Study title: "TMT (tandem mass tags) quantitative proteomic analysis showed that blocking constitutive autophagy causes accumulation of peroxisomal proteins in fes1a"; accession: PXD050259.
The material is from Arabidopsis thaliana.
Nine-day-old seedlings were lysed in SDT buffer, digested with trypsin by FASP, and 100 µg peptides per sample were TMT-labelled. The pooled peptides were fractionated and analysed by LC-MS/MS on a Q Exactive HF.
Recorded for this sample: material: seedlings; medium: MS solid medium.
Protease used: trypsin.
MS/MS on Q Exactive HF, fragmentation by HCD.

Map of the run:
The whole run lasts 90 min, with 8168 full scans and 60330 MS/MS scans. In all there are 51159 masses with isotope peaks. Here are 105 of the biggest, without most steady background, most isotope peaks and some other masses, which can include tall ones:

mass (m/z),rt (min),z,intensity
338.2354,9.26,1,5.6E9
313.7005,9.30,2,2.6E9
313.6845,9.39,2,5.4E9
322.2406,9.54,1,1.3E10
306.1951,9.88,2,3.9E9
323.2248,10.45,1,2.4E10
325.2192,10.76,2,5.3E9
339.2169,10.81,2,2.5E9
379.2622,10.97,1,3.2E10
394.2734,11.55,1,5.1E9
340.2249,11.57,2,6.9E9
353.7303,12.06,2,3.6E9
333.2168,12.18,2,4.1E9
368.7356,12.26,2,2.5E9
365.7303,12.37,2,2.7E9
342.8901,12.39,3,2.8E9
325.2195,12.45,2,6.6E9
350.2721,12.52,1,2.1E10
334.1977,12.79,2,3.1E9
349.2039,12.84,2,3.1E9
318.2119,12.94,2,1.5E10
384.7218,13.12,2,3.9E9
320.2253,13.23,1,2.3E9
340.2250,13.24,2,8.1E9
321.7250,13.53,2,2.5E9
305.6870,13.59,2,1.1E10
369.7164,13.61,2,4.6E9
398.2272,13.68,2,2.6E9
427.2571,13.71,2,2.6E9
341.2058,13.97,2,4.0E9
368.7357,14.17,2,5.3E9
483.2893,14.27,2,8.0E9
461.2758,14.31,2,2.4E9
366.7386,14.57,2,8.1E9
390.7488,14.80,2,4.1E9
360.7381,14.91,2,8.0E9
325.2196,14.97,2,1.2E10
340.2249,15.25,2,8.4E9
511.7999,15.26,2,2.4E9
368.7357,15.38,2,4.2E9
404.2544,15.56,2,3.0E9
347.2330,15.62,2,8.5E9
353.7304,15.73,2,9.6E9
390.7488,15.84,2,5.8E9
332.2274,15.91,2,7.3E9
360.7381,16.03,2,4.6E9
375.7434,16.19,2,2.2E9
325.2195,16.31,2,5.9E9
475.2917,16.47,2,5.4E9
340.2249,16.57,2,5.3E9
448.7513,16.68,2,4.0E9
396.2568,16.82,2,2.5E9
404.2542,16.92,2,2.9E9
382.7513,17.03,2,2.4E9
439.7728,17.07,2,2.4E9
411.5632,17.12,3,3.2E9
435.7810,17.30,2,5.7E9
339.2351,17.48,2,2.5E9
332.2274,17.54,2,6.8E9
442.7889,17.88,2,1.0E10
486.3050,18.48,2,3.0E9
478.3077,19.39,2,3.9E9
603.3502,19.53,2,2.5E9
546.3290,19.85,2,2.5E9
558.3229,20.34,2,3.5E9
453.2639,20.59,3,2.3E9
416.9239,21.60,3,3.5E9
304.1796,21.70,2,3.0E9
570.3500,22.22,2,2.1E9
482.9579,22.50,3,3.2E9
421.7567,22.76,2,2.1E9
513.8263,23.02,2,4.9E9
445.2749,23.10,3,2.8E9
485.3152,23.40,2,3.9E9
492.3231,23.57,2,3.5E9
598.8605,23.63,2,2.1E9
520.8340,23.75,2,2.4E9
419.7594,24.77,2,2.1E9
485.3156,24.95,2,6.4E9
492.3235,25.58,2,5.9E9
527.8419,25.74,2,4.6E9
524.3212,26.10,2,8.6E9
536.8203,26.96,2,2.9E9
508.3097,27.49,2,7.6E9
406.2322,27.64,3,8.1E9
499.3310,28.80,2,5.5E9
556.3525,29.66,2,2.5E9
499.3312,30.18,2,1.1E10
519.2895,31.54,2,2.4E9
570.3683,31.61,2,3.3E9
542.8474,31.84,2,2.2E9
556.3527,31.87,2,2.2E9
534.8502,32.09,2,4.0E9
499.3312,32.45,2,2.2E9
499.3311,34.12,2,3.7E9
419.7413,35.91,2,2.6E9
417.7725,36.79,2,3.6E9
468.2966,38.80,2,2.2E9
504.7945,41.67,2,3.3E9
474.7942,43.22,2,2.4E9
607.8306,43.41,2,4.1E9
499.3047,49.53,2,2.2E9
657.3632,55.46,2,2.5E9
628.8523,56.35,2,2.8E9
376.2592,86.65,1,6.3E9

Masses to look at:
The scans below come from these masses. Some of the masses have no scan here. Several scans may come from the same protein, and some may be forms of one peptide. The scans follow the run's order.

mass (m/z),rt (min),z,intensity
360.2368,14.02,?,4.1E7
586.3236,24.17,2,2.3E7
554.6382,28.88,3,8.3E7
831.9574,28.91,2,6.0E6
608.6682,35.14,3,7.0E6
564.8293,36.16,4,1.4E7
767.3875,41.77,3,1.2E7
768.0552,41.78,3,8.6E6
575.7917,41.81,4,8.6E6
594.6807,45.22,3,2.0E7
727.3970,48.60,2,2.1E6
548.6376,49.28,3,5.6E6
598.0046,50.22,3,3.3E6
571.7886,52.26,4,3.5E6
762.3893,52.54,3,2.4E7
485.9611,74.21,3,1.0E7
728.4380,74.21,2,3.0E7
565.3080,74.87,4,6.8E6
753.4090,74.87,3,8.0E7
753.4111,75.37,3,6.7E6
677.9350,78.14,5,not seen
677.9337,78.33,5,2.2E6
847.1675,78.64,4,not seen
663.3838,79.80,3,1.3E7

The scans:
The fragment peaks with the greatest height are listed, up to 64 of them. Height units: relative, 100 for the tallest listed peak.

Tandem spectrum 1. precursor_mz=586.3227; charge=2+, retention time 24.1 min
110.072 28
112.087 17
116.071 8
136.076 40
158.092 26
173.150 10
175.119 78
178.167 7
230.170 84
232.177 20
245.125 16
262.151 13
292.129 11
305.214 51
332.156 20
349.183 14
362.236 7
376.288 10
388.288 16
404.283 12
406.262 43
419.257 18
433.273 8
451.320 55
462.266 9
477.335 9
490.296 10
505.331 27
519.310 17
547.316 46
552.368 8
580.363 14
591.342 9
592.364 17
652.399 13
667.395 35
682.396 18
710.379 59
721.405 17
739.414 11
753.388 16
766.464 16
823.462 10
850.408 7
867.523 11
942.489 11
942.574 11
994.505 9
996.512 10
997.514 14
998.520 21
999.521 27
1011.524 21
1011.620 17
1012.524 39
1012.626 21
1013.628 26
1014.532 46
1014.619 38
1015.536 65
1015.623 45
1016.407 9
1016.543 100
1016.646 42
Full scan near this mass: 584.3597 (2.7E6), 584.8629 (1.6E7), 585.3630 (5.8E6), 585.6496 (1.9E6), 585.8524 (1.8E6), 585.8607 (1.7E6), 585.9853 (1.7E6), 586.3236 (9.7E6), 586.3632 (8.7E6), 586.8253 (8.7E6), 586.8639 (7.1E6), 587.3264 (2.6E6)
Rank 1: (+304.21)-NAGYISSR
ID confidence: near certain
Peak identities: y1 = 175.119 | y2 = 262.151 | y3 = 349.183 | y4 = 462.266 | y7 = 753.388 | b1 = 419.257 | b2 = 490.296 | b3 = 547.316 | b4 = 710.379 | b5 = 823.462 | y1-NH3 = 158.092 | y2-NH3 = 245.125 | y3-NH3 = 332.156 | int. AGY = 292.129 | imm R-NH3 = 112.087 | imm Y = 136.076 | whole tag = 305.214

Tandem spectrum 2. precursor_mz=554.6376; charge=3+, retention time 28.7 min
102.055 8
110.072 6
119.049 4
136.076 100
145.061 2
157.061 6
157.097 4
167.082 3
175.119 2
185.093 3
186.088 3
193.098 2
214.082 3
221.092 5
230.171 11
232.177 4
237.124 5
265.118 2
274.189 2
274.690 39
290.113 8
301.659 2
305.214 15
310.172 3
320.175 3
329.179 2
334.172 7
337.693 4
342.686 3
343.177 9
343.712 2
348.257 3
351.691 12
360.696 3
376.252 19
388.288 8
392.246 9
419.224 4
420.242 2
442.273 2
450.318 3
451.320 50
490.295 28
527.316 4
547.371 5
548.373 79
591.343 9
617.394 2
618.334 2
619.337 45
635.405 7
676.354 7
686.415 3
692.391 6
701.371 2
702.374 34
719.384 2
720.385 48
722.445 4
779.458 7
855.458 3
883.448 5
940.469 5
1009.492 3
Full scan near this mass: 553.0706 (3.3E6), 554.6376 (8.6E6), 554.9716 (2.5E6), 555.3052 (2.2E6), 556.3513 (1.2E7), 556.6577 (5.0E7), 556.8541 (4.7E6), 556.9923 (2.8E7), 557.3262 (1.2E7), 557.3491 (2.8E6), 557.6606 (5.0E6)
Rank 1: (+304.21)-ANETYGSSPK(+304.21)
ID confidence: near certain
Peak identities: y1 = 451.320 | y2 = 548.373 | y2^2+ = 274.690 | y3 = 635.405 | y5 = 779.458 | b1 = 376.252 | b2 = 490.295 | b3 = 619.337 | b4 = 720.385 | b5 = 883.448 | b6 = 940.469 | y3-H2O = 617.394 | b4-H2O = 702.374 | b7-H2O = 1009.492 | a1 = 348.257 | a3 = 591.343 | a4 = 692.391 | a5 = 855.458 | int. GS = 145.061 | int. SP-CO = 157.097 | int. SP-H2O = 167.082 | int. SP = 185.093 | int. YG-CO = 193.098 | int. YG = 221.092 | int. TY-CO = 237.124 | int. TY = 265.118 | imm E = 102.055 | imm Y = 136.076 | whole tag = 305.214

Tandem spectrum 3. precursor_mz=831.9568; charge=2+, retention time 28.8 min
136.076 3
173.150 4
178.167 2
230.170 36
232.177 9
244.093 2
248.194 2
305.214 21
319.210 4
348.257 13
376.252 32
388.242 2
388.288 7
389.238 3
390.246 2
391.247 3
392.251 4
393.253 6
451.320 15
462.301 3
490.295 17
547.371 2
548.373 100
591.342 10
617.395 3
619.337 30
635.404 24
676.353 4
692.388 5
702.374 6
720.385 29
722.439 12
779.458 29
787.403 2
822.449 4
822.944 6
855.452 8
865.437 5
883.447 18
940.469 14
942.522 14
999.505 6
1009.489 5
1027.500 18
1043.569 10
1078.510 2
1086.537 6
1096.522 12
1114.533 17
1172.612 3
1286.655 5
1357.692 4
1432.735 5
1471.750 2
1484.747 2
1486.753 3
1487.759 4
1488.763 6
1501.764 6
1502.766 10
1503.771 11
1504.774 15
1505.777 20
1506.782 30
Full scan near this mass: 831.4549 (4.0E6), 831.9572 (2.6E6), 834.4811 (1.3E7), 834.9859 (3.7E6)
Rank 1: (+304.21)-ANETYGSSPK(+304.21) isolated at M+1
ID confidence: near certain
Peak identities: y1 = 451.320 | y2 = 548.373 | y3 = 635.404 | y4 = 722.439 | y5 = 779.458 | y6 = 942.522 | y7 = 1043.569 | y8 = 1172.612 | y9 = 1286.655 | b1 = 376.252 | b2 = 490.295 | b3 = 619.337 | b4 = 720.385 | b5 = 883.447 | b6 = 940.469 | b7 = 1027.500 | b8 = 1114.533 | y3-H2O = 617.395 | b4-H2O = 702.374 | b5-H2O = 865.437 | b7-H2O = 1009.489 | b8-H2O = 1096.522 | a1 = 348.257 | a2 = 462.301 | a3 = 591.342 | a4 = 692.388 | a5 = 855.452 | a7 = 999.505 | a8 = 1086.537 | parent-H2O^2+ = 822.449 | parent-NH3^2+ = 822.944 | int. NE = 244.093 | imm Y = 136.076 | whole tag = 305.214

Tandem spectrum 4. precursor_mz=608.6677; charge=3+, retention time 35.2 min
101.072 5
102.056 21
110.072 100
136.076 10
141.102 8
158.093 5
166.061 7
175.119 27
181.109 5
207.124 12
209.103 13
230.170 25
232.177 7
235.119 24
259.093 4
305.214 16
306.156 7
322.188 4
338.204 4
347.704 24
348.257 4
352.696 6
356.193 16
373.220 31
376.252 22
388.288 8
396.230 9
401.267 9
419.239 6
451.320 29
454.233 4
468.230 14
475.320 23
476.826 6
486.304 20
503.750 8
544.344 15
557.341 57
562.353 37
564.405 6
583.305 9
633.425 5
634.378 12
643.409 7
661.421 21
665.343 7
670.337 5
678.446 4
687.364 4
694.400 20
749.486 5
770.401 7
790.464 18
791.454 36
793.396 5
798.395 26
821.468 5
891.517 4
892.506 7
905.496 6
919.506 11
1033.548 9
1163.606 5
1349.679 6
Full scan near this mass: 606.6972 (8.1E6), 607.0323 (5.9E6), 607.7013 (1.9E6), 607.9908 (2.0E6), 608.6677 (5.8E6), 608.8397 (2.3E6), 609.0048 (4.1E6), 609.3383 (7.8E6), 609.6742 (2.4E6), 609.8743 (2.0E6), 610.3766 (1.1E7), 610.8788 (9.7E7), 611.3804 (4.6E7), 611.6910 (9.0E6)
Rank 1: (+304.21)-AVSVEENPHAIPTR
ID confidence: near certain
Peak identities: y1 = 175.119 | y3 = 373.220 | y4 = 486.304 | y5 = 557.341 | y6 = 694.400 | y6^2+ = 347.704 | y7 = 791.454 | y7^2+ = 396.230 | y8 = 905.496 | y12 = 1349.679 | b1 = 376.252 | b2 = 475.320 | b3 = 562.353 | b4 = 661.421 | b5 = 790.464 | b6 = 919.506 | b7 = 1033.548 | y1-NH3 = 158.093 | y3-NH3 = 356.193 | b3-H2O = 544.344 | b4-H2O = 643.409 | a1 = 348.257 | a4 = 633.425 | a6 = 891.517 | int. HA-CO = 181.109 | int. PH-CO = 207.124 | int. HA = 209.103 | int. PH = 235.119 | int. EE = 259.093 | int. PHA = 306.156 | int. HAI = 322.188 | int. PHAI = 419.239 | imm E = 102.056 | imm H = 110.072 | whole tag = 305.214

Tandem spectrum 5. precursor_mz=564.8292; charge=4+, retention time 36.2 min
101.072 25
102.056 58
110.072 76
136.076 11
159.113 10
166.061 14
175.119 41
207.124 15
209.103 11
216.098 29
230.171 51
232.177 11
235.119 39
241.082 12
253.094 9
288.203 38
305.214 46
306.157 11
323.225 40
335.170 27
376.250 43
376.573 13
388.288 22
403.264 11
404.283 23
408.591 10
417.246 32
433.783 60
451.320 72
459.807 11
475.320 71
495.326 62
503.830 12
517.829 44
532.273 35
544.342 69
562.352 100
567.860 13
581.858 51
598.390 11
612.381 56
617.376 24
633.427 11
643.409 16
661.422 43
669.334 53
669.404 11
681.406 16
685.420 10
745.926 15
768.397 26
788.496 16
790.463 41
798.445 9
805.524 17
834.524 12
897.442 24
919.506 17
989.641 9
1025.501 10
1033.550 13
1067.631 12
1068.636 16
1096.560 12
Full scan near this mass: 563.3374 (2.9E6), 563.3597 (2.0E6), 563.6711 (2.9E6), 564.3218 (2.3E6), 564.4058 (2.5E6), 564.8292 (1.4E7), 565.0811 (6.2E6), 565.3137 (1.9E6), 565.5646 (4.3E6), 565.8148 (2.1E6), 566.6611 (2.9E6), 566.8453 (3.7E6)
Relative to scan 4, this peptide measures about 432.31 Da heavier. Shared peaks include scan 4's b1, b2, b3, b4, b5, b6 and b7. Moved by the same mass, divided by the ion's charge: that scan's y3 to 805.524 (y4 here), y5 to 989.641 (y6 here), y7^2+ to 612.381 (y8^2+ here).
Rank 1: (+304.21)-AVSVEENPHAIPTRK(+304.21)
ID confidence: near certain
Peak identities: y1 = 451.320 | y4 = 805.524 | y4^2+ = 403.264 | y5^2+ = 459.807 | y6 = 989.641 | y6^2+ = 495.326 | y8^2+ = 612.381 | y8^3+ = 408.591 | y9^2+ = 669.404 | y11^2+ = 798.445 | b1 = 376.250 | b2 = 475.320 | b3 = 562.352 | b4 = 661.422 | b5 = 790.463 | b6 = 919.506 | b7 = 1033.550 | y4-NH3 = 788.496 | b3-H2O = 544.342 | b4-H2O = 643.409 | a4 = 633.427 | int. PH-CO = 207.124 | int. HA = 209.103 | int. PH = 235.119 | int. PHA = 306.157 | imm E = 102.056 | imm H = 110.072 | whole tag = 305.214

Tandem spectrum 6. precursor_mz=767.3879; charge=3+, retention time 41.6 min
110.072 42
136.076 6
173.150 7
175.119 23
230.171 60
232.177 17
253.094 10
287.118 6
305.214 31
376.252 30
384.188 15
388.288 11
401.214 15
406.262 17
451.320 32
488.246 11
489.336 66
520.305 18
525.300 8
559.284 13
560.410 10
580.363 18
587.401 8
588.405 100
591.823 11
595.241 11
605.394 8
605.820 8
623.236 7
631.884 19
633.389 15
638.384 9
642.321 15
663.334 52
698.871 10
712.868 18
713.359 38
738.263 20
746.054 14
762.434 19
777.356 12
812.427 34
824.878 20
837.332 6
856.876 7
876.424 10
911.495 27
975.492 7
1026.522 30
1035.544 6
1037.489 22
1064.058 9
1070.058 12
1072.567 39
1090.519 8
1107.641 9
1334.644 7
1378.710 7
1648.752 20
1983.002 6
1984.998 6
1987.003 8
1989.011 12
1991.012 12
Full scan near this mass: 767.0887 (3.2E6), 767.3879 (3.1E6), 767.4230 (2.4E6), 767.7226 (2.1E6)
Rank 1: (+304.21)-ALVPGC(+57.02)GGGHDVVAM(+15.99)ASPER
ID confidence: near certain
Peak identities: y1 = 175.119 | y3 = 401.214 | y4 = 488.246 | y5 = 559.284 | y7 = 777.356 | y8 = 876.424 | y9 = 975.492 | y10 = 1090.519 | y17^2+ = 856.876 | b1 = 376.252 | b2 = 489.336 | b3 = 588.405 | b10^2+ = 605.820 | b11^2+ = 663.334 | b12^2+ = 712.868 | y3-NH3 = 384.188 | y6-CH4SO = 642.321 | y7-CH4SO = 713.359 | y8-CH4SO = 812.427 | y9-CH4SO = 911.495 | y10-CH4SO = 1026.522 | y14-CH4SO = 1334.644 | y17-CH4SO = 1648.752 | y17-CH4SO^2+ = 824.878 | a3 = 560.410 | parent-CH4SO^3+ = 746.054 | imm H = 110.072 | whole tag = 305.214

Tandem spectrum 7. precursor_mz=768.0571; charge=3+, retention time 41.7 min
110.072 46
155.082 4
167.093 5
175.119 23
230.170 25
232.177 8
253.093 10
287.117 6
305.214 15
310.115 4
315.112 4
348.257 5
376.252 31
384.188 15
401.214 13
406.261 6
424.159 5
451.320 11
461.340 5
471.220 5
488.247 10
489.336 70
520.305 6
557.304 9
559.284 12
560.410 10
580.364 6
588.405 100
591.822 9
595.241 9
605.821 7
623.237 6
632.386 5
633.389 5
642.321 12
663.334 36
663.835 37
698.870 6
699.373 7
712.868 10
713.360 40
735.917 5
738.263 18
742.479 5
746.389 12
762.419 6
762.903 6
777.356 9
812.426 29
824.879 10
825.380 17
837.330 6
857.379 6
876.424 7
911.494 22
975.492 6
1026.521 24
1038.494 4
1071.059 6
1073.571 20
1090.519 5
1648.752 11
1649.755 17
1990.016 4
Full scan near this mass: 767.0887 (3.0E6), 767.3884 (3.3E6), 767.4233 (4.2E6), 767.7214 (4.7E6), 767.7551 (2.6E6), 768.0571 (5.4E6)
Rank 1: (+304.21)-ALVPGC(+57.02)GGGHDVVAM(+15.99)ASPER isolated at M+2
ID confidence: near certain
Peak identities: y1 = 175.119 | y3 = 401.214 | y4 = 488.247 | y5 = 559.284 | y7 = 777.356 | y8 = 876.424 | y9 = 975.492 | y10 = 1090.519 | b1 = 376.252 | b2 = 489.336 | b3 = 588.405 | b5 = 742.479 | b9 = 1073.571 | b10^2+ = 605.821 | b11^2+ = 663.334 | b12^2+ = 712.868 | y3-NH3 = 384.188 | y4-NH3 = 471.220 | y6-CH4SO = 642.321 | y7-CH4SO = 713.360 | y8-CH4SO = 812.426 | y9-CH4SO = 911.494 | y10-CH4SO = 1026.521 | y17-CH4SO = 1648.752 | a1 = 348.257 | a2 = 461.340 | a3 = 560.410 | int. PG = 155.082 | int. HD = 253.093 | int. GHD = 310.115 | int. PGC(+57.02) = 315.112 | imm H = 110.072 | whole tag = 305.214 | b11^2+ isotope = 663.835 | y17-CH4SO isotope = 1649.755

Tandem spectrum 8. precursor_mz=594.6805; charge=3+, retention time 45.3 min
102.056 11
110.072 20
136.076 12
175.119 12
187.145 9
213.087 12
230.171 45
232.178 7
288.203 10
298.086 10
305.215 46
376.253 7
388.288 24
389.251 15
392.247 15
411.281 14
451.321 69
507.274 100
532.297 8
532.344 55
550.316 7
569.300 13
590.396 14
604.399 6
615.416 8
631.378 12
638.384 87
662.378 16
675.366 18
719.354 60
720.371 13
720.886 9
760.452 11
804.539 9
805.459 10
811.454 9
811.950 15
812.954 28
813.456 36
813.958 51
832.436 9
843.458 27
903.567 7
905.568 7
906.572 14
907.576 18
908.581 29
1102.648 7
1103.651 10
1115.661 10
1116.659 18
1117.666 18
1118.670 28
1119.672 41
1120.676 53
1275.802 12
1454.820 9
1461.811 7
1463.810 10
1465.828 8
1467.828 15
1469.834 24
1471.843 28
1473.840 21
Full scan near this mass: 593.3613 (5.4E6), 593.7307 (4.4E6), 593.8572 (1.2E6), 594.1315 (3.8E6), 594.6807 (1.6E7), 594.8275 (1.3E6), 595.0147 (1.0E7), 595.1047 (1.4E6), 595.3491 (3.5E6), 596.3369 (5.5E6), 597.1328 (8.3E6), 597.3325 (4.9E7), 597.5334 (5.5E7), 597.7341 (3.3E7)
Rank 1: (+304.21)-SDPDLETLRK(+304.21)
ID confidence: near certain
Peak identities: y1 = 451.321 | y4^2+ = 411.281 | y6^2+ = 532.344 | y8^2+ = 638.384 | b1 = 392.247 | b2 = 507.274 | b4 = 719.354 | b5 = 832.436 | y2-NH3 = 590.396 | imm E = 102.056 | whole tag = 305.215

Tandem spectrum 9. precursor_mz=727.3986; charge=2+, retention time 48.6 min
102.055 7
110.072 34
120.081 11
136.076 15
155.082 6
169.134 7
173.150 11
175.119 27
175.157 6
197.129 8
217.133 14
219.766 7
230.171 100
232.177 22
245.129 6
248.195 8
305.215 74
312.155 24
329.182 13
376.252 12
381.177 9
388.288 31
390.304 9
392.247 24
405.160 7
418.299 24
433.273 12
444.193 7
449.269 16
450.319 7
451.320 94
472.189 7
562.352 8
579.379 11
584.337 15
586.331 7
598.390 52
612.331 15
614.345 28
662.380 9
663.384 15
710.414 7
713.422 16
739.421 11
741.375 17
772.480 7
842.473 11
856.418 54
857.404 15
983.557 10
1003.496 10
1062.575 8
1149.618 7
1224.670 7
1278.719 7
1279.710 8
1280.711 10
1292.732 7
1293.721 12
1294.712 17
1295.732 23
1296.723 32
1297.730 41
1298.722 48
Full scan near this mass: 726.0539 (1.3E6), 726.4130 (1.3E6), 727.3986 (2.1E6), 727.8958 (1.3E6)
Rank 1: (+304.21)-SGYEDFK(+304.21)
ID confidence: near certain
Peak identities: y1 = 451.320 | y2 = 598.390 | y3 = 713.422 | b1 = 392.247 | b2 = 449.269 | b3 = 612.331 | b4 = 741.375 | a3 = 584.337 | imm E = 102.055 | imm F = 120.081 | imm Y = 136.076 | whole tag = 305.215

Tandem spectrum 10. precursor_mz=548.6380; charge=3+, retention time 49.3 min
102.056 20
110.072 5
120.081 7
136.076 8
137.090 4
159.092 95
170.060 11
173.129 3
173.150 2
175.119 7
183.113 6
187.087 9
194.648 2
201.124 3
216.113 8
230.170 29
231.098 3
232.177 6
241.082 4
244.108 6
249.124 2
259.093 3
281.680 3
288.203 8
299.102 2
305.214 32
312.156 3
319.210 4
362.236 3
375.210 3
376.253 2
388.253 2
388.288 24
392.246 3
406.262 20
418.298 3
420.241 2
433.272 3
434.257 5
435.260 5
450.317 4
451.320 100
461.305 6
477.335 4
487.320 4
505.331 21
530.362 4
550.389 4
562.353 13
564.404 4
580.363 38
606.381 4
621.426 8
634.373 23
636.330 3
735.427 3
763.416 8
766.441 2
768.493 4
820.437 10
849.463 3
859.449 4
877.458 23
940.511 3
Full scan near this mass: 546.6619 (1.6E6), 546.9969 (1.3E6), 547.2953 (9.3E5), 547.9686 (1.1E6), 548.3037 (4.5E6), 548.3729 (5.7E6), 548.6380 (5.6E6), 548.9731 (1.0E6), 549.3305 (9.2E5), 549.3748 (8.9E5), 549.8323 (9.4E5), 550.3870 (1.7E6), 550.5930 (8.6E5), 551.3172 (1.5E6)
Rank 1: (+304.21)-TVEEGGWEK(+304.21) isolated at M+1
ID confidence: near certain
Peak identities: y1 = 451.320 | y2 = 580.363 | y3 = 766.441 | b1 = 406.262 | b2 = 505.331 | b3 = 634.373 | b4 = 763.416 | b5 = 820.437 | b6 = 877.458 | y2-H2O = 562.353 | y2-H2O^2+ = 281.680 | y3-NH3^2+ = 375.210 | b2-H2O = 487.320 | b6-H2O = 859.449 | a2 = 477.335 | a3 = 606.381 | a6 = 849.463 | int. GW-CO = 216.113 | int. EE-CO = 231.098 | int. EE-H2O = 241.082 | int. GW = 244.108 | int. EE = 259.093 | imm E = 102.056 | imm W = 159.092 | whole tag = 305.214

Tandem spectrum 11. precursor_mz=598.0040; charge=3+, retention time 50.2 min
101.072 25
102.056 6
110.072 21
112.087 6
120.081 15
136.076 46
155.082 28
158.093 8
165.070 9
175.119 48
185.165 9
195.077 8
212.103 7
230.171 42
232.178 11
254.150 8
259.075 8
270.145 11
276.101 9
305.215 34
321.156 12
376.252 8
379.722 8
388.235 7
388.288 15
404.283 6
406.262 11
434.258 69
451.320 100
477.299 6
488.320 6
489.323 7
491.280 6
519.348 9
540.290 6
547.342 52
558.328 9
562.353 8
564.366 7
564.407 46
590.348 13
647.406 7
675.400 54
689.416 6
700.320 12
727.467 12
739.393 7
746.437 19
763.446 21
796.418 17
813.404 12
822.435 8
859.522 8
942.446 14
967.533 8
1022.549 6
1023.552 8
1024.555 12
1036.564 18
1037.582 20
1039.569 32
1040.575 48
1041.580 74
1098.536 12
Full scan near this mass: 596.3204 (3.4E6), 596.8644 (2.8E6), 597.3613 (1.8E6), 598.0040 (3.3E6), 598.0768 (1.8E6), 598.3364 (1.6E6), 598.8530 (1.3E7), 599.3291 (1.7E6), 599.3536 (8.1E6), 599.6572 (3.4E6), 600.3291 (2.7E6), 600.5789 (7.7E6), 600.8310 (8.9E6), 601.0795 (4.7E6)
Rank 1: (+304.21)-EIQM(+15.99)QNYLK(+304.21) isolated at M+1
ID confidence: very likely
Peak identities: y1 = 451.320 | y2 = 564.407 | y3 = 727.467 | b1 = 434.258 | b2 = 547.342 | b3 = 675.400 | b4 = 822.435 | a1 = 406.262 | a2 = 519.348 | a3 = 647.406 | imm Q = 101.072 | imm E = 102.056 | imm Y = 136.076 | whole tag = 305.215

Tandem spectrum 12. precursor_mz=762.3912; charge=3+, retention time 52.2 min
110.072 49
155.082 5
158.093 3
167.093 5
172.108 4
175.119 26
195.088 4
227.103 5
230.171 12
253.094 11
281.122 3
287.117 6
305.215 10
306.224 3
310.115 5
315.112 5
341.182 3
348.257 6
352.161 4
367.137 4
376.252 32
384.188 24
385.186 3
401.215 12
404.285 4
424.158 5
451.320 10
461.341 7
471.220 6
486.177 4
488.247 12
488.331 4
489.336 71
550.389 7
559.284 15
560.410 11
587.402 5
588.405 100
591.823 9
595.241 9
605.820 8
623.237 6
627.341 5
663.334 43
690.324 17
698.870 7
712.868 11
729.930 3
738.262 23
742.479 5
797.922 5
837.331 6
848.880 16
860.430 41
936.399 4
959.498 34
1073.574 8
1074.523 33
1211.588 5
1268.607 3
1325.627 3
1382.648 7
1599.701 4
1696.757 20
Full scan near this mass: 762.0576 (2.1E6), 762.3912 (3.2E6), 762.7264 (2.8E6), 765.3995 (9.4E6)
Rank 1: (+304.21)-ALVPGC(+57.02)GGGHDVVAMASPER isolated at M+1
ID confidence: near certain
Peak identities: y1 = 175.119 | y3 = 401.215 | y4 = 488.247 | y5 = 559.284 | y6 = 690.324 | y8 = 860.430 | y9 = 959.498 | y10 = 1074.523 | y11 = 1211.588 | y12 = 1268.607 | y13 = 1325.627 | y14 = 1382.648 | y16 = 1599.701 | y17 = 1696.757 | y17^2+ = 848.880 | b1 = 376.252 | b2 = 489.336 | b3 = 588.405 | b5 = 742.479 | b9 = 1073.574 | b10^2+ = 605.820 | b11^2+ = 663.334 | b12^2+ = 712.868 | b14^2+ = 797.922 | y1-NH3 = 158.093 | y3-NH3 = 384.188 | y4-NH3 = 471.220 | a1 = 348.257 | a2 = 461.341 | a3 = 560.410 | int. PG = 155.082 | int. GH-CO = 167.093 | int. GH = 195.088 | int. PE = 227.103 | int. HD = 253.094 | int. GHD = 310.115 | int. PGC(+57.02) = 315.112 | int. HDV = 352.161 | int. GGHD = 367.137 | int. PGC(+57.02)GGG = 486.177 | imm H = 110.072 | whole tag = 305.215

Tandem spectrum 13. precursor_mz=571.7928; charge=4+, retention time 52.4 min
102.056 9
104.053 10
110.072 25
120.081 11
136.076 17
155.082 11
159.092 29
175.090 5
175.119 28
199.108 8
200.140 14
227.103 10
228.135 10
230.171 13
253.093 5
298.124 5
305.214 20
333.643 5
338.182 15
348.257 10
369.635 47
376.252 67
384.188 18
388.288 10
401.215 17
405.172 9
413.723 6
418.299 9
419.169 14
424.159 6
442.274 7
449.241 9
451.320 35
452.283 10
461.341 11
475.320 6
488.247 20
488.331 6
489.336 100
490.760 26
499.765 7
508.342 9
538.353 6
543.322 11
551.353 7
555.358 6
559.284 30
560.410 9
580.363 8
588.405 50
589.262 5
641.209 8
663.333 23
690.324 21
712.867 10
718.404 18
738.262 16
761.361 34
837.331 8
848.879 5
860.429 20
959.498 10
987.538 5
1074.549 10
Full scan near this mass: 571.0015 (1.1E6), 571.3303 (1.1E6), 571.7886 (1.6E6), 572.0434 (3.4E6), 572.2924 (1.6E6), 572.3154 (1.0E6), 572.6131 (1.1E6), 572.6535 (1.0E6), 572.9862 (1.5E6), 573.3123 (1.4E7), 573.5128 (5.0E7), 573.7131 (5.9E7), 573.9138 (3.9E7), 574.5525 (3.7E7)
Compared with scan 6, this peptide measures about 16.00 Da lighter. Shared peaks include scan 6's b2, b3, b11^2+, b12^2+, y1, y3, y4 and y5. Shifted by that mass, divided by the ion's charge: that scan's y7 to 761.361, y8 to 860.429, y9 to 959.498, y17^2+ to 848.879.
Rank 1: (+304.21)-ALVPGC(+57.02)GGGHDVVAMASPER
ID confidence: near certain
Peak identities: y1 = 175.119 | y3 = 401.215 | y4 = 488.247 | y5 = 559.284 | y6 = 690.324 | y7 = 761.361 | y8 = 860.429 | y9 = 959.498 | y17^2+ = 848.879 | b1 = 376.252 | b2 = 489.336 | b3 = 588.405 | b11^2+ = 663.333 | b12^2+ = 712.867 | y3-NH3 = 384.188 | a1 = 348.257 | a2 = 461.341 | a3 = 560.410 | int. PG = 155.082 | int. PE-CO = 199.108 | int. PE = 227.103 | int. HD = 253.093 | imm E = 102.056 | imm M = 104.053 | imm H = 110.072 | whole tag = 305.214

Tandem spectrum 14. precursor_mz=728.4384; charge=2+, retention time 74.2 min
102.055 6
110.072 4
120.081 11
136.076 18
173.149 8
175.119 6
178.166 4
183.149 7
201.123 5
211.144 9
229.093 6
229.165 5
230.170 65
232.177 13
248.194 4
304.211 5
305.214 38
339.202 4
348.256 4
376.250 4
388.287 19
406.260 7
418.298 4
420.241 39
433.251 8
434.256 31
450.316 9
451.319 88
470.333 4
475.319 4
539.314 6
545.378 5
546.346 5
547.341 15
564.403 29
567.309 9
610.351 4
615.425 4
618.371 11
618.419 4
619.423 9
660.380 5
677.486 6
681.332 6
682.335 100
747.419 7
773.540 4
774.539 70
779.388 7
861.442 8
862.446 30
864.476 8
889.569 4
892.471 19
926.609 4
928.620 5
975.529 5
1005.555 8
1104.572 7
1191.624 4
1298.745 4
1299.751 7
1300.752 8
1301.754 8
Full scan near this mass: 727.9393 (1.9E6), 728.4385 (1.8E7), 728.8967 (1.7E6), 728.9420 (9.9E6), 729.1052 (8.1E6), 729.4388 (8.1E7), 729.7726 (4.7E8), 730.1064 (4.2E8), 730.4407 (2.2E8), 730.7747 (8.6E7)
Rank 1: (+304.21)-DFDPLLK(+304.21)
ID confidence: near certain
Peak identities: y1 = 451.319 | y2 = 564.403 | y3 = 677.486 | y4 = 774.539 | y5 = 889.569 | b1 = 420.241 | b2 = 567.309 | b3 = 682.335 | b4 = 779.388 | b5 = 892.471 | b6 = 1005.555 | a2 = 539.314 | a5 = 864.476 | int. PL-CO = 183.149 | int. PL = 211.144 | imm F = 120.081 | whole tag = 305.214

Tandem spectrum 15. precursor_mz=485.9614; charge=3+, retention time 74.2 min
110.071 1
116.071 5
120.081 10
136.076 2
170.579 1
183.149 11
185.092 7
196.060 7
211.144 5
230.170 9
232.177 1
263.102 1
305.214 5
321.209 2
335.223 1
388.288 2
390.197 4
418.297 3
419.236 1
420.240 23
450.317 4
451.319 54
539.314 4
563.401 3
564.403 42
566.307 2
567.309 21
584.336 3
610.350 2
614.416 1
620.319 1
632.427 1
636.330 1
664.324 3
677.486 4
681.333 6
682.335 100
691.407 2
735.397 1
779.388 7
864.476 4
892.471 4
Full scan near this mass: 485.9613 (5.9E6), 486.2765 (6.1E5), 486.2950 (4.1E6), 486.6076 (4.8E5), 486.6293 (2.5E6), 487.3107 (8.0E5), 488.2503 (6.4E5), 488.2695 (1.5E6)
Same neutral mass as scan 14, in a different charge state and at about the same time. Recurring here: scan 14's b1, b2, b3, b4, b5, y1, y2 and y3.
Rank 1: (+304.21)-DFDPLLK(+304.21)
ID confidence: near certain
Peak identities: y1 = 451.319 | y2 = 564.403 | y3 = 677.486 | b1 = 420.240 | b2 = 567.309 | b3 = 682.335 | b4 = 779.388 | b5 = 892.471 | b3-H2O = 664.324 | a2 = 539.314 | a5 = 864.476 | int. PL-CO = 183.149 | int. PL = 211.144 | int. FD = 263.102 | imm F = 120.081 | whole tag = 305.214

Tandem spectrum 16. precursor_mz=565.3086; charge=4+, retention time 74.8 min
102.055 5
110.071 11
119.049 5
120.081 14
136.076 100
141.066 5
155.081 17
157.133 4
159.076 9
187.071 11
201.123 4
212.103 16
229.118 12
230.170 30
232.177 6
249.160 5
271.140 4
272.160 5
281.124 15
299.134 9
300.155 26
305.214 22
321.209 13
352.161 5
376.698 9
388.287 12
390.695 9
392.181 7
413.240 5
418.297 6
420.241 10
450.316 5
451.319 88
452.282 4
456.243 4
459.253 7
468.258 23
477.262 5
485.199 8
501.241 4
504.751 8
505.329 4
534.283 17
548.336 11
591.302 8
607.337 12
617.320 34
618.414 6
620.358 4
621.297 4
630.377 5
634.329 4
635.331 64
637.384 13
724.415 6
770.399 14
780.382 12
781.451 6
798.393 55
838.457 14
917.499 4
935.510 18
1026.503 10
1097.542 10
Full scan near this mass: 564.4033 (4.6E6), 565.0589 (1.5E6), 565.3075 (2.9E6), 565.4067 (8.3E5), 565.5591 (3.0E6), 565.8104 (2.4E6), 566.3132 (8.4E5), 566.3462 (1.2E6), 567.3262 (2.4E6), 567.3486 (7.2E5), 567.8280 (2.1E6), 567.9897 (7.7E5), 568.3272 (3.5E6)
Rank 1: (+304.21)-DGGTYIDAILPGGSADK(+304.21)
ID confidence: near certain
Peak identities: y1 = 451.319 | y3 = 637.384 | y4 = 724.415 | y6 = 838.457 | y7 = 935.510 | y7^2+ = 468.258 | b1 = 420.241 | b2 = 477.262 | b3 = 534.283 | b4 = 635.331 | b5 = 798.393 | b7 = 1026.503 | b8 = 1097.542 | y2-H2O = 548.336 | y3-NH3 = 620.358 | y7-H2O = 917.499 | b2-H2O = 459.253 | b4-H2O = 617.320 | b5-H2O = 780.382 | a4 = 607.337 | a5 = 770.399 | int. GT-H2O = 141.066 | int. PG = 155.081 | int. GT = 159.076 | int. DA = 187.071 | int. ID-CO = 201.123 | int. PGG = 212.103 | int. ID = 229.118 | int. PGGS = 299.134 | int. IDA = 300.155 | int. YID = 392.181 | int. IDAI = 413.240 | int. PGGSAD = 485.199 | imm Y = 136.076 | whole tag = 305.214

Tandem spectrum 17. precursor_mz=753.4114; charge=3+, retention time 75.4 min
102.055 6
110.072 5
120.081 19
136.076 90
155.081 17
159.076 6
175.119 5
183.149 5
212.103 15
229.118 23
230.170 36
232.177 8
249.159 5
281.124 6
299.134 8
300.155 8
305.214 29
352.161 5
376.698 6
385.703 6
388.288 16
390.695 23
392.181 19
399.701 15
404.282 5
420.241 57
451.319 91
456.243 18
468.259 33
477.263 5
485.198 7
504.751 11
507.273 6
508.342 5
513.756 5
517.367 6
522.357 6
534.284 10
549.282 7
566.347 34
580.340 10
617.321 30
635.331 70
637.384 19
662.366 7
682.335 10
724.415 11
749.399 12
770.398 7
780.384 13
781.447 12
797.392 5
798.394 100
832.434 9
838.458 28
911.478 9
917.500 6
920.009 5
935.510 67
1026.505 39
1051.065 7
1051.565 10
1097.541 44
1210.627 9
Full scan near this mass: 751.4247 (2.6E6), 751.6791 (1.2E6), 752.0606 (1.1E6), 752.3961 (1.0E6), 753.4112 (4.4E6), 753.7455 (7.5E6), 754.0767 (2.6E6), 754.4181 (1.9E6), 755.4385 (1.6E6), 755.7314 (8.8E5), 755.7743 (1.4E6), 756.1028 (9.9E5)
The same neutral mass as scan 16, at another charge. The peaks in common include that scan's b7, b8, y1, y3, y4, y6, y7 and y7^2+.
Rank 1: (+304.21)-DGGTYIDAILPGGSADK(+304.21)
ID confidence: near certain
Peak identities: y1 = 451.319 | y2 = 566.347 | y3 = 637.384 | y4 = 724.415 | y6 = 838.458 | y7 = 935.510 | y7^2+ = 468.259 | b1 = 420.241 | b2 = 477.263 | b3 = 534.284 | b4 = 635.331 | b5 = 798.394 | b6 = 911.478 | b7 = 1026.505 | b8 = 1097.541 | b9 = 1210.627 | y7-H2O = 917.500 | b4-H2O = 617.321 | b5-H2O = 780.384 | a5 = 770.398 | int. PG = 155.081 | int. GT = 159.076 | int. PGG = 212.103 | int. ID = 229.118 | int. PGGS = 299.134 | int. IDA = 300.155 | int. YID = 392.181 | int. PGGSAD = 485.198 | imm Y = 136.076 | whole tag = 305.214

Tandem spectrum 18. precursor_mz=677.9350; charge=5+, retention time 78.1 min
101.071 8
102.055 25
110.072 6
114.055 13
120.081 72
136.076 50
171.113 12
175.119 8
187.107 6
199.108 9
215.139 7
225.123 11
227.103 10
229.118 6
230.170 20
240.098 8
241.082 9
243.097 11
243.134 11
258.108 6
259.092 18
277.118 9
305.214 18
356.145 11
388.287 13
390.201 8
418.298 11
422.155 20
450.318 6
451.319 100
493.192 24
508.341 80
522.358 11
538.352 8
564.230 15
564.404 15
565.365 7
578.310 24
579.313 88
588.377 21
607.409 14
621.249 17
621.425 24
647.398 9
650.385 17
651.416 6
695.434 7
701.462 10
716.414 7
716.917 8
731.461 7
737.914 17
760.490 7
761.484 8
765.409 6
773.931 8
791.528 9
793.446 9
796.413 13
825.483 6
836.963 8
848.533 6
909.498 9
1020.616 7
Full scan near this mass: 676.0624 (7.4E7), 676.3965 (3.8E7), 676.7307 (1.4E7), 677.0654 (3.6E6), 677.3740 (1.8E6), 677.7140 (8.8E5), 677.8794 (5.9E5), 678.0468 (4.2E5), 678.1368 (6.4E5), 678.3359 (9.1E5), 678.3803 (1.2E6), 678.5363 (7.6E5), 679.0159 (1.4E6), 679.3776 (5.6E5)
Rank 1: (+42.01)-AEEQQNSDQSNGGNVIPTPEEVATFLHK(+304.21)
ID confidence: very likely
Peak identities: y1 = 451.319 | y2 = 588.377 | y3 = 701.462 | y4 = 848.533 | y6 = 1020.616 | y10^2+ = 737.914 | y12^2+ = 836.963 | b1 = 114.055 | b2 = 243.097 | int. PEE = 356.145 | imm Q = 101.071 | imm E = 102.055 | imm H = 110.072 | imm F = 120.081 | whole tag = 305.214

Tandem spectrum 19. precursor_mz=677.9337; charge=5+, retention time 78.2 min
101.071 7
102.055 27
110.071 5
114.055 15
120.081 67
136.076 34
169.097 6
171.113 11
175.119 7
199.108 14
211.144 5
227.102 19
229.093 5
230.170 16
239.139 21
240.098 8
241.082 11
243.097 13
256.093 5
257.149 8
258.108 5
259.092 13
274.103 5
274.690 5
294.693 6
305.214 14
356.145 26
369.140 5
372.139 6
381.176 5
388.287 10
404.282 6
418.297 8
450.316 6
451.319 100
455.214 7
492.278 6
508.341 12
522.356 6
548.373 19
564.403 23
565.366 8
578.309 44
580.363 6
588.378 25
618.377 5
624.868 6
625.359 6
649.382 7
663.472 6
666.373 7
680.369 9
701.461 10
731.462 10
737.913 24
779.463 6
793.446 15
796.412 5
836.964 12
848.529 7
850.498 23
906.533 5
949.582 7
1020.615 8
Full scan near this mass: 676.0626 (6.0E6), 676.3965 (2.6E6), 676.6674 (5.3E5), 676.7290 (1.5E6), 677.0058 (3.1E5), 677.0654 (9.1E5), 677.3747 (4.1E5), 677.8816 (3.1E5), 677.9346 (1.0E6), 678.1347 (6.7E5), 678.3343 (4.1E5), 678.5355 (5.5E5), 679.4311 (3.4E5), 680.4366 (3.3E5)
The same precursor as scan 18 and at about the same time. Recurring here: scan 18's b2, y1, y2, y3, y4, y6, y10^2+ and y12^2+.
Rank 1: (+42.01)-AEEQQNSDQSNGGNVIPTPEEVATFLHK(+304.21)
ID confidence: very likely
Peak identities: y1 = 451.319 | y2 = 588.378 | y2^2+ = 294.693 | y3 = 701.461 | y4 = 848.529 | y5 = 949.582 | y6 = 1020.615 | y8^2+ = 624.868 | y10^2+ = 737.913 | y10^3+ = 492.278 | y12^2+ = 836.964 | b1 = 114.055 | b2 = 243.097 | b3 = 372.139 | int. NGG = 229.093 | int. PEE = 356.145 | int. PEEV = 455.214 | imm Q = 101.071 | imm E = 102.055 | imm H = 110.071 | imm F = 120.081 | whole tag = 305.214
Another precursor seems to contribute: (+304.21)-VFDLAPEEYVLK(+304.21) (3+, m/z 677.73): y2 = 564.403 | y3 = 663.472 | b3 = 666.373 | b4 = 779.463 | b5 = 850.498

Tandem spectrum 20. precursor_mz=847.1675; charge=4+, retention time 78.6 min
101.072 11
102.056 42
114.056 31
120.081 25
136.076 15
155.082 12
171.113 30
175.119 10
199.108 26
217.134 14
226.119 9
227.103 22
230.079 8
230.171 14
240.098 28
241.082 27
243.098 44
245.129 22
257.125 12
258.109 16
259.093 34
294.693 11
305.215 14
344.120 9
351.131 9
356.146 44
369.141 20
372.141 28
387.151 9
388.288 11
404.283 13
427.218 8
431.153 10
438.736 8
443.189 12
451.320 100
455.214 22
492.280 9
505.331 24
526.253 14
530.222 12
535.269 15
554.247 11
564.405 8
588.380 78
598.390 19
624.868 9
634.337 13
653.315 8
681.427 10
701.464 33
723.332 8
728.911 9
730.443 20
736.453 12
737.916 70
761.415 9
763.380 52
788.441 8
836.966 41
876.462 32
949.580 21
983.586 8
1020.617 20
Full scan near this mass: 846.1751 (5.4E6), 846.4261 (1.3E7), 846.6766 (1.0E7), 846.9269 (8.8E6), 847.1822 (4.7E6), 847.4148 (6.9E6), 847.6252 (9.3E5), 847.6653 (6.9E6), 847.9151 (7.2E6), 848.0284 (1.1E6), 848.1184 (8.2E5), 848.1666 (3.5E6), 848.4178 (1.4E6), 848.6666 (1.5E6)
Same neutral mass as scan 18, in a different charge state and at about the same time. Recurring here: that scan's b1, b2, y1, y2, y3, y6, y10^2+ and y12^2+.
Rank 1: (+42.01)-AEEQQNSDQSNGGNVIPTPEEVATFLHK(+304.21)
ID confidence: very likely
Peak identities: y1 = 451.320 | y2 = 588.380 | y2^2+ = 294.693 | y3 = 701.464 | y5 = 949.580 | y6 = 1020.617 | y8^2+ = 624.868 | y10^2+ = 737.916 | y10^3+ = 492.280 | y11^2+ = 788.441 | y12^2+ = 836.966 | b1 = 114.056 | b2 = 243.098 | b3 = 372.141 | y10-H2O^2+ = 728.911 | int. PEE = 356.146 | int. EEQ-H2O = 369.141 | int. EEQ = 387.151 | int. PEEV = 455.214 | int. PEEVA = 526.253 | int. PTPEE = 554.247 | int. PTPEEV = 653.315 | imm Q = 101.072 | imm E = 102.056 | imm F = 120.081 | whole tag = 305.215

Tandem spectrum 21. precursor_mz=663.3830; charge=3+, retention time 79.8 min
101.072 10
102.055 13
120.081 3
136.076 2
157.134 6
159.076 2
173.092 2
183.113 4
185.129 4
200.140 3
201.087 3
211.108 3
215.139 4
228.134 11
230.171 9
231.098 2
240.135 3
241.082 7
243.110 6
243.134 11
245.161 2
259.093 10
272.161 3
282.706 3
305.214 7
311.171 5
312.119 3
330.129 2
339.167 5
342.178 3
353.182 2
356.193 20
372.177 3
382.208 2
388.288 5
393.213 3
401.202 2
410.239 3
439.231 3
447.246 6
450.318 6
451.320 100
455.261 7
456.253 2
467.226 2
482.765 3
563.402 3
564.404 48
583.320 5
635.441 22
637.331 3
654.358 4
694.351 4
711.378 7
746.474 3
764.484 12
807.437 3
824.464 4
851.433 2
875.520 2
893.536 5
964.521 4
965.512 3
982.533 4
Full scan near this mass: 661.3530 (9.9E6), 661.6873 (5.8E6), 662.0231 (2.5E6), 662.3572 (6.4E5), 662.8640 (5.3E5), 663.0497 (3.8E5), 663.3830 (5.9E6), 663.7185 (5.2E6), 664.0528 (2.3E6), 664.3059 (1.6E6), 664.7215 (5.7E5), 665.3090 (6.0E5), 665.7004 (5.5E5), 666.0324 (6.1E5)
Rank 1: LNQVQAGLSALEEALK(+304.21)
ID confidence: near certain
Peak identities: y1 = 451.320 | y2 = 564.404 | y2^2+ = 282.706 | y3 = 635.441 | y4 = 764.484 | b2 = 228.134 | b3 = 356.193 | b4 = 455.261 | b5 = 583.320 | b6 = 654.358 | b7 = 711.378 | b8 = 824.464 | b10 = 982.533 | y4-H2O = 746.474 | y5-H2O = 875.520 | b2-NH3 = 211.108 | b3-NH3 = 339.167 | b6-NH3 = 637.331 | b7-NH3 = 694.351 | b8-NH3 = 807.437 | b10-H2O = 964.521 | b10-NH3 = 965.512 | a2 = 200.140 | int. AL-CO = 157.134 | int. SA = 159.076 | int. EA-CO = 173.092 | int. AL = 185.129 | int. EA = 201.087 | int. LE-CO = 215.139 | int. EE-CO = 231.098 | int. EE-H2O = 241.082 | int. NQ = 243.110 | int. LE = 243.134 | int. EE = 259.093 | int. LSA = 272.161 | int. EEA-H2O = 312.119 | int. EEA = 330.129 | int. NQV = 342.178 | int. LEE = 372.177 | int. SALE = 401.202 | imm Q = 101.072 | imm E = 102.055 | whole tag = 305.214

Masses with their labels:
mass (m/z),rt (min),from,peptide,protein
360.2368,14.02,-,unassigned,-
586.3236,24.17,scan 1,(+304.21)-NAGYISSR,MET1
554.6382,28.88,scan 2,(+304.21)-ANETYGSSPK(+304.21),HOL1 (or a close relative)
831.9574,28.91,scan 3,(+304.21)-ANETYGSSPK(+304.21) isolated at M+1,HOL1 (or a close relative)
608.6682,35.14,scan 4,(+304.21)-AVSVEENPHAIPTR,HOL1
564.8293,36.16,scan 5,(+304.21)-AVSVEENPHAIPTRK(+304.21),HOL1
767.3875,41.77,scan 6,(+304.21)-ALVPGC(+57.02)GGGHDVVAM(+15.99)ASPER,HOL1
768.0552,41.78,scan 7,(+304.21)-ALVPGC(+57.02)GGGHDVVAM(+15.99)ASPER isolated at M+2,HOL1
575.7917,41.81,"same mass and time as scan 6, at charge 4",(+304.21)-ALVPGC(+57.02)GGGHDVVAM(+15.99)ASPER,HOL1
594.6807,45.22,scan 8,(+304.21)-SDPDLETLRK(+304.21),MET1
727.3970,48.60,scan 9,(+304.21)-SGYEDFK(+304.21),MET1
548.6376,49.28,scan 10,(+304.21)-TVEEGGWEK(+304.21) isolated at M+1,HOL1
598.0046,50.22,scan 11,(+304.21)-EIQM(+15.99)QNYLK(+304.21) isolated at M+1,MET1
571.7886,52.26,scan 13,(+304.21)-ALVPGC(+57.02)GGGHDVVAMASPER,HOL1
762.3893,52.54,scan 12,(+304.21)-ALVPGC(+57.02)GGGHDVVAMASPER isolated at M+1,HOL1
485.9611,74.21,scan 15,(+304.21)-DFDPLLK(+304.21),MET1
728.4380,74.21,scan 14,(+304.21)-DFDPLLK(+304.21),MET1
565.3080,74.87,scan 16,(+304.21)-DGGTYIDAILPGGSADK(+304.21),MET1
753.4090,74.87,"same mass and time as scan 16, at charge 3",(+304.21)-DGGTYIDAILPGGSADK(+304.21),MET1
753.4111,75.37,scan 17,(+304.21)-DGGTYIDAILPGGSADK(+304.21),MET1
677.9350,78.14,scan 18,(+42.01)-AEEQQNSDQSNGGNVIPTPEEVATFLHK(+304.21),HOL1
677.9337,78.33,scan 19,(+42.01)-AEEQQNSDQSNGGNVIPTPEEVATFLHK(+304.21),HOL1
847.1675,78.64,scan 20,(+42.01)-AEEQQNSDQSNGGNVIPTPEEVATFLHK(+304.21),HOL1
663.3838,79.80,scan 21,LNQVQAGLSALEEALK(+304.21),MET1

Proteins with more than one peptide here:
- Scans 1, 8, 9, 11, 14, 15, 16, 17 and 21: 7 peptides of Protein MET1, chloroplastic (MET1, Q94BS2). These scans cover residues 106-122, 191-198, 201-209, 267-289, 293-302 and 305-311 of its 335 residues.
- Scans 2, 3, 4, 5, 6, 7, 10, 12, 13, 18, 19 and 20: 6 peptides of Thiocyanate methyltransferase 1 (HOL1, Q0WP12). These scans cover residues 2-38, 70-89, 104-113 and 201-215 of its 227 residues. 1 of the peptides could also come from a close relative.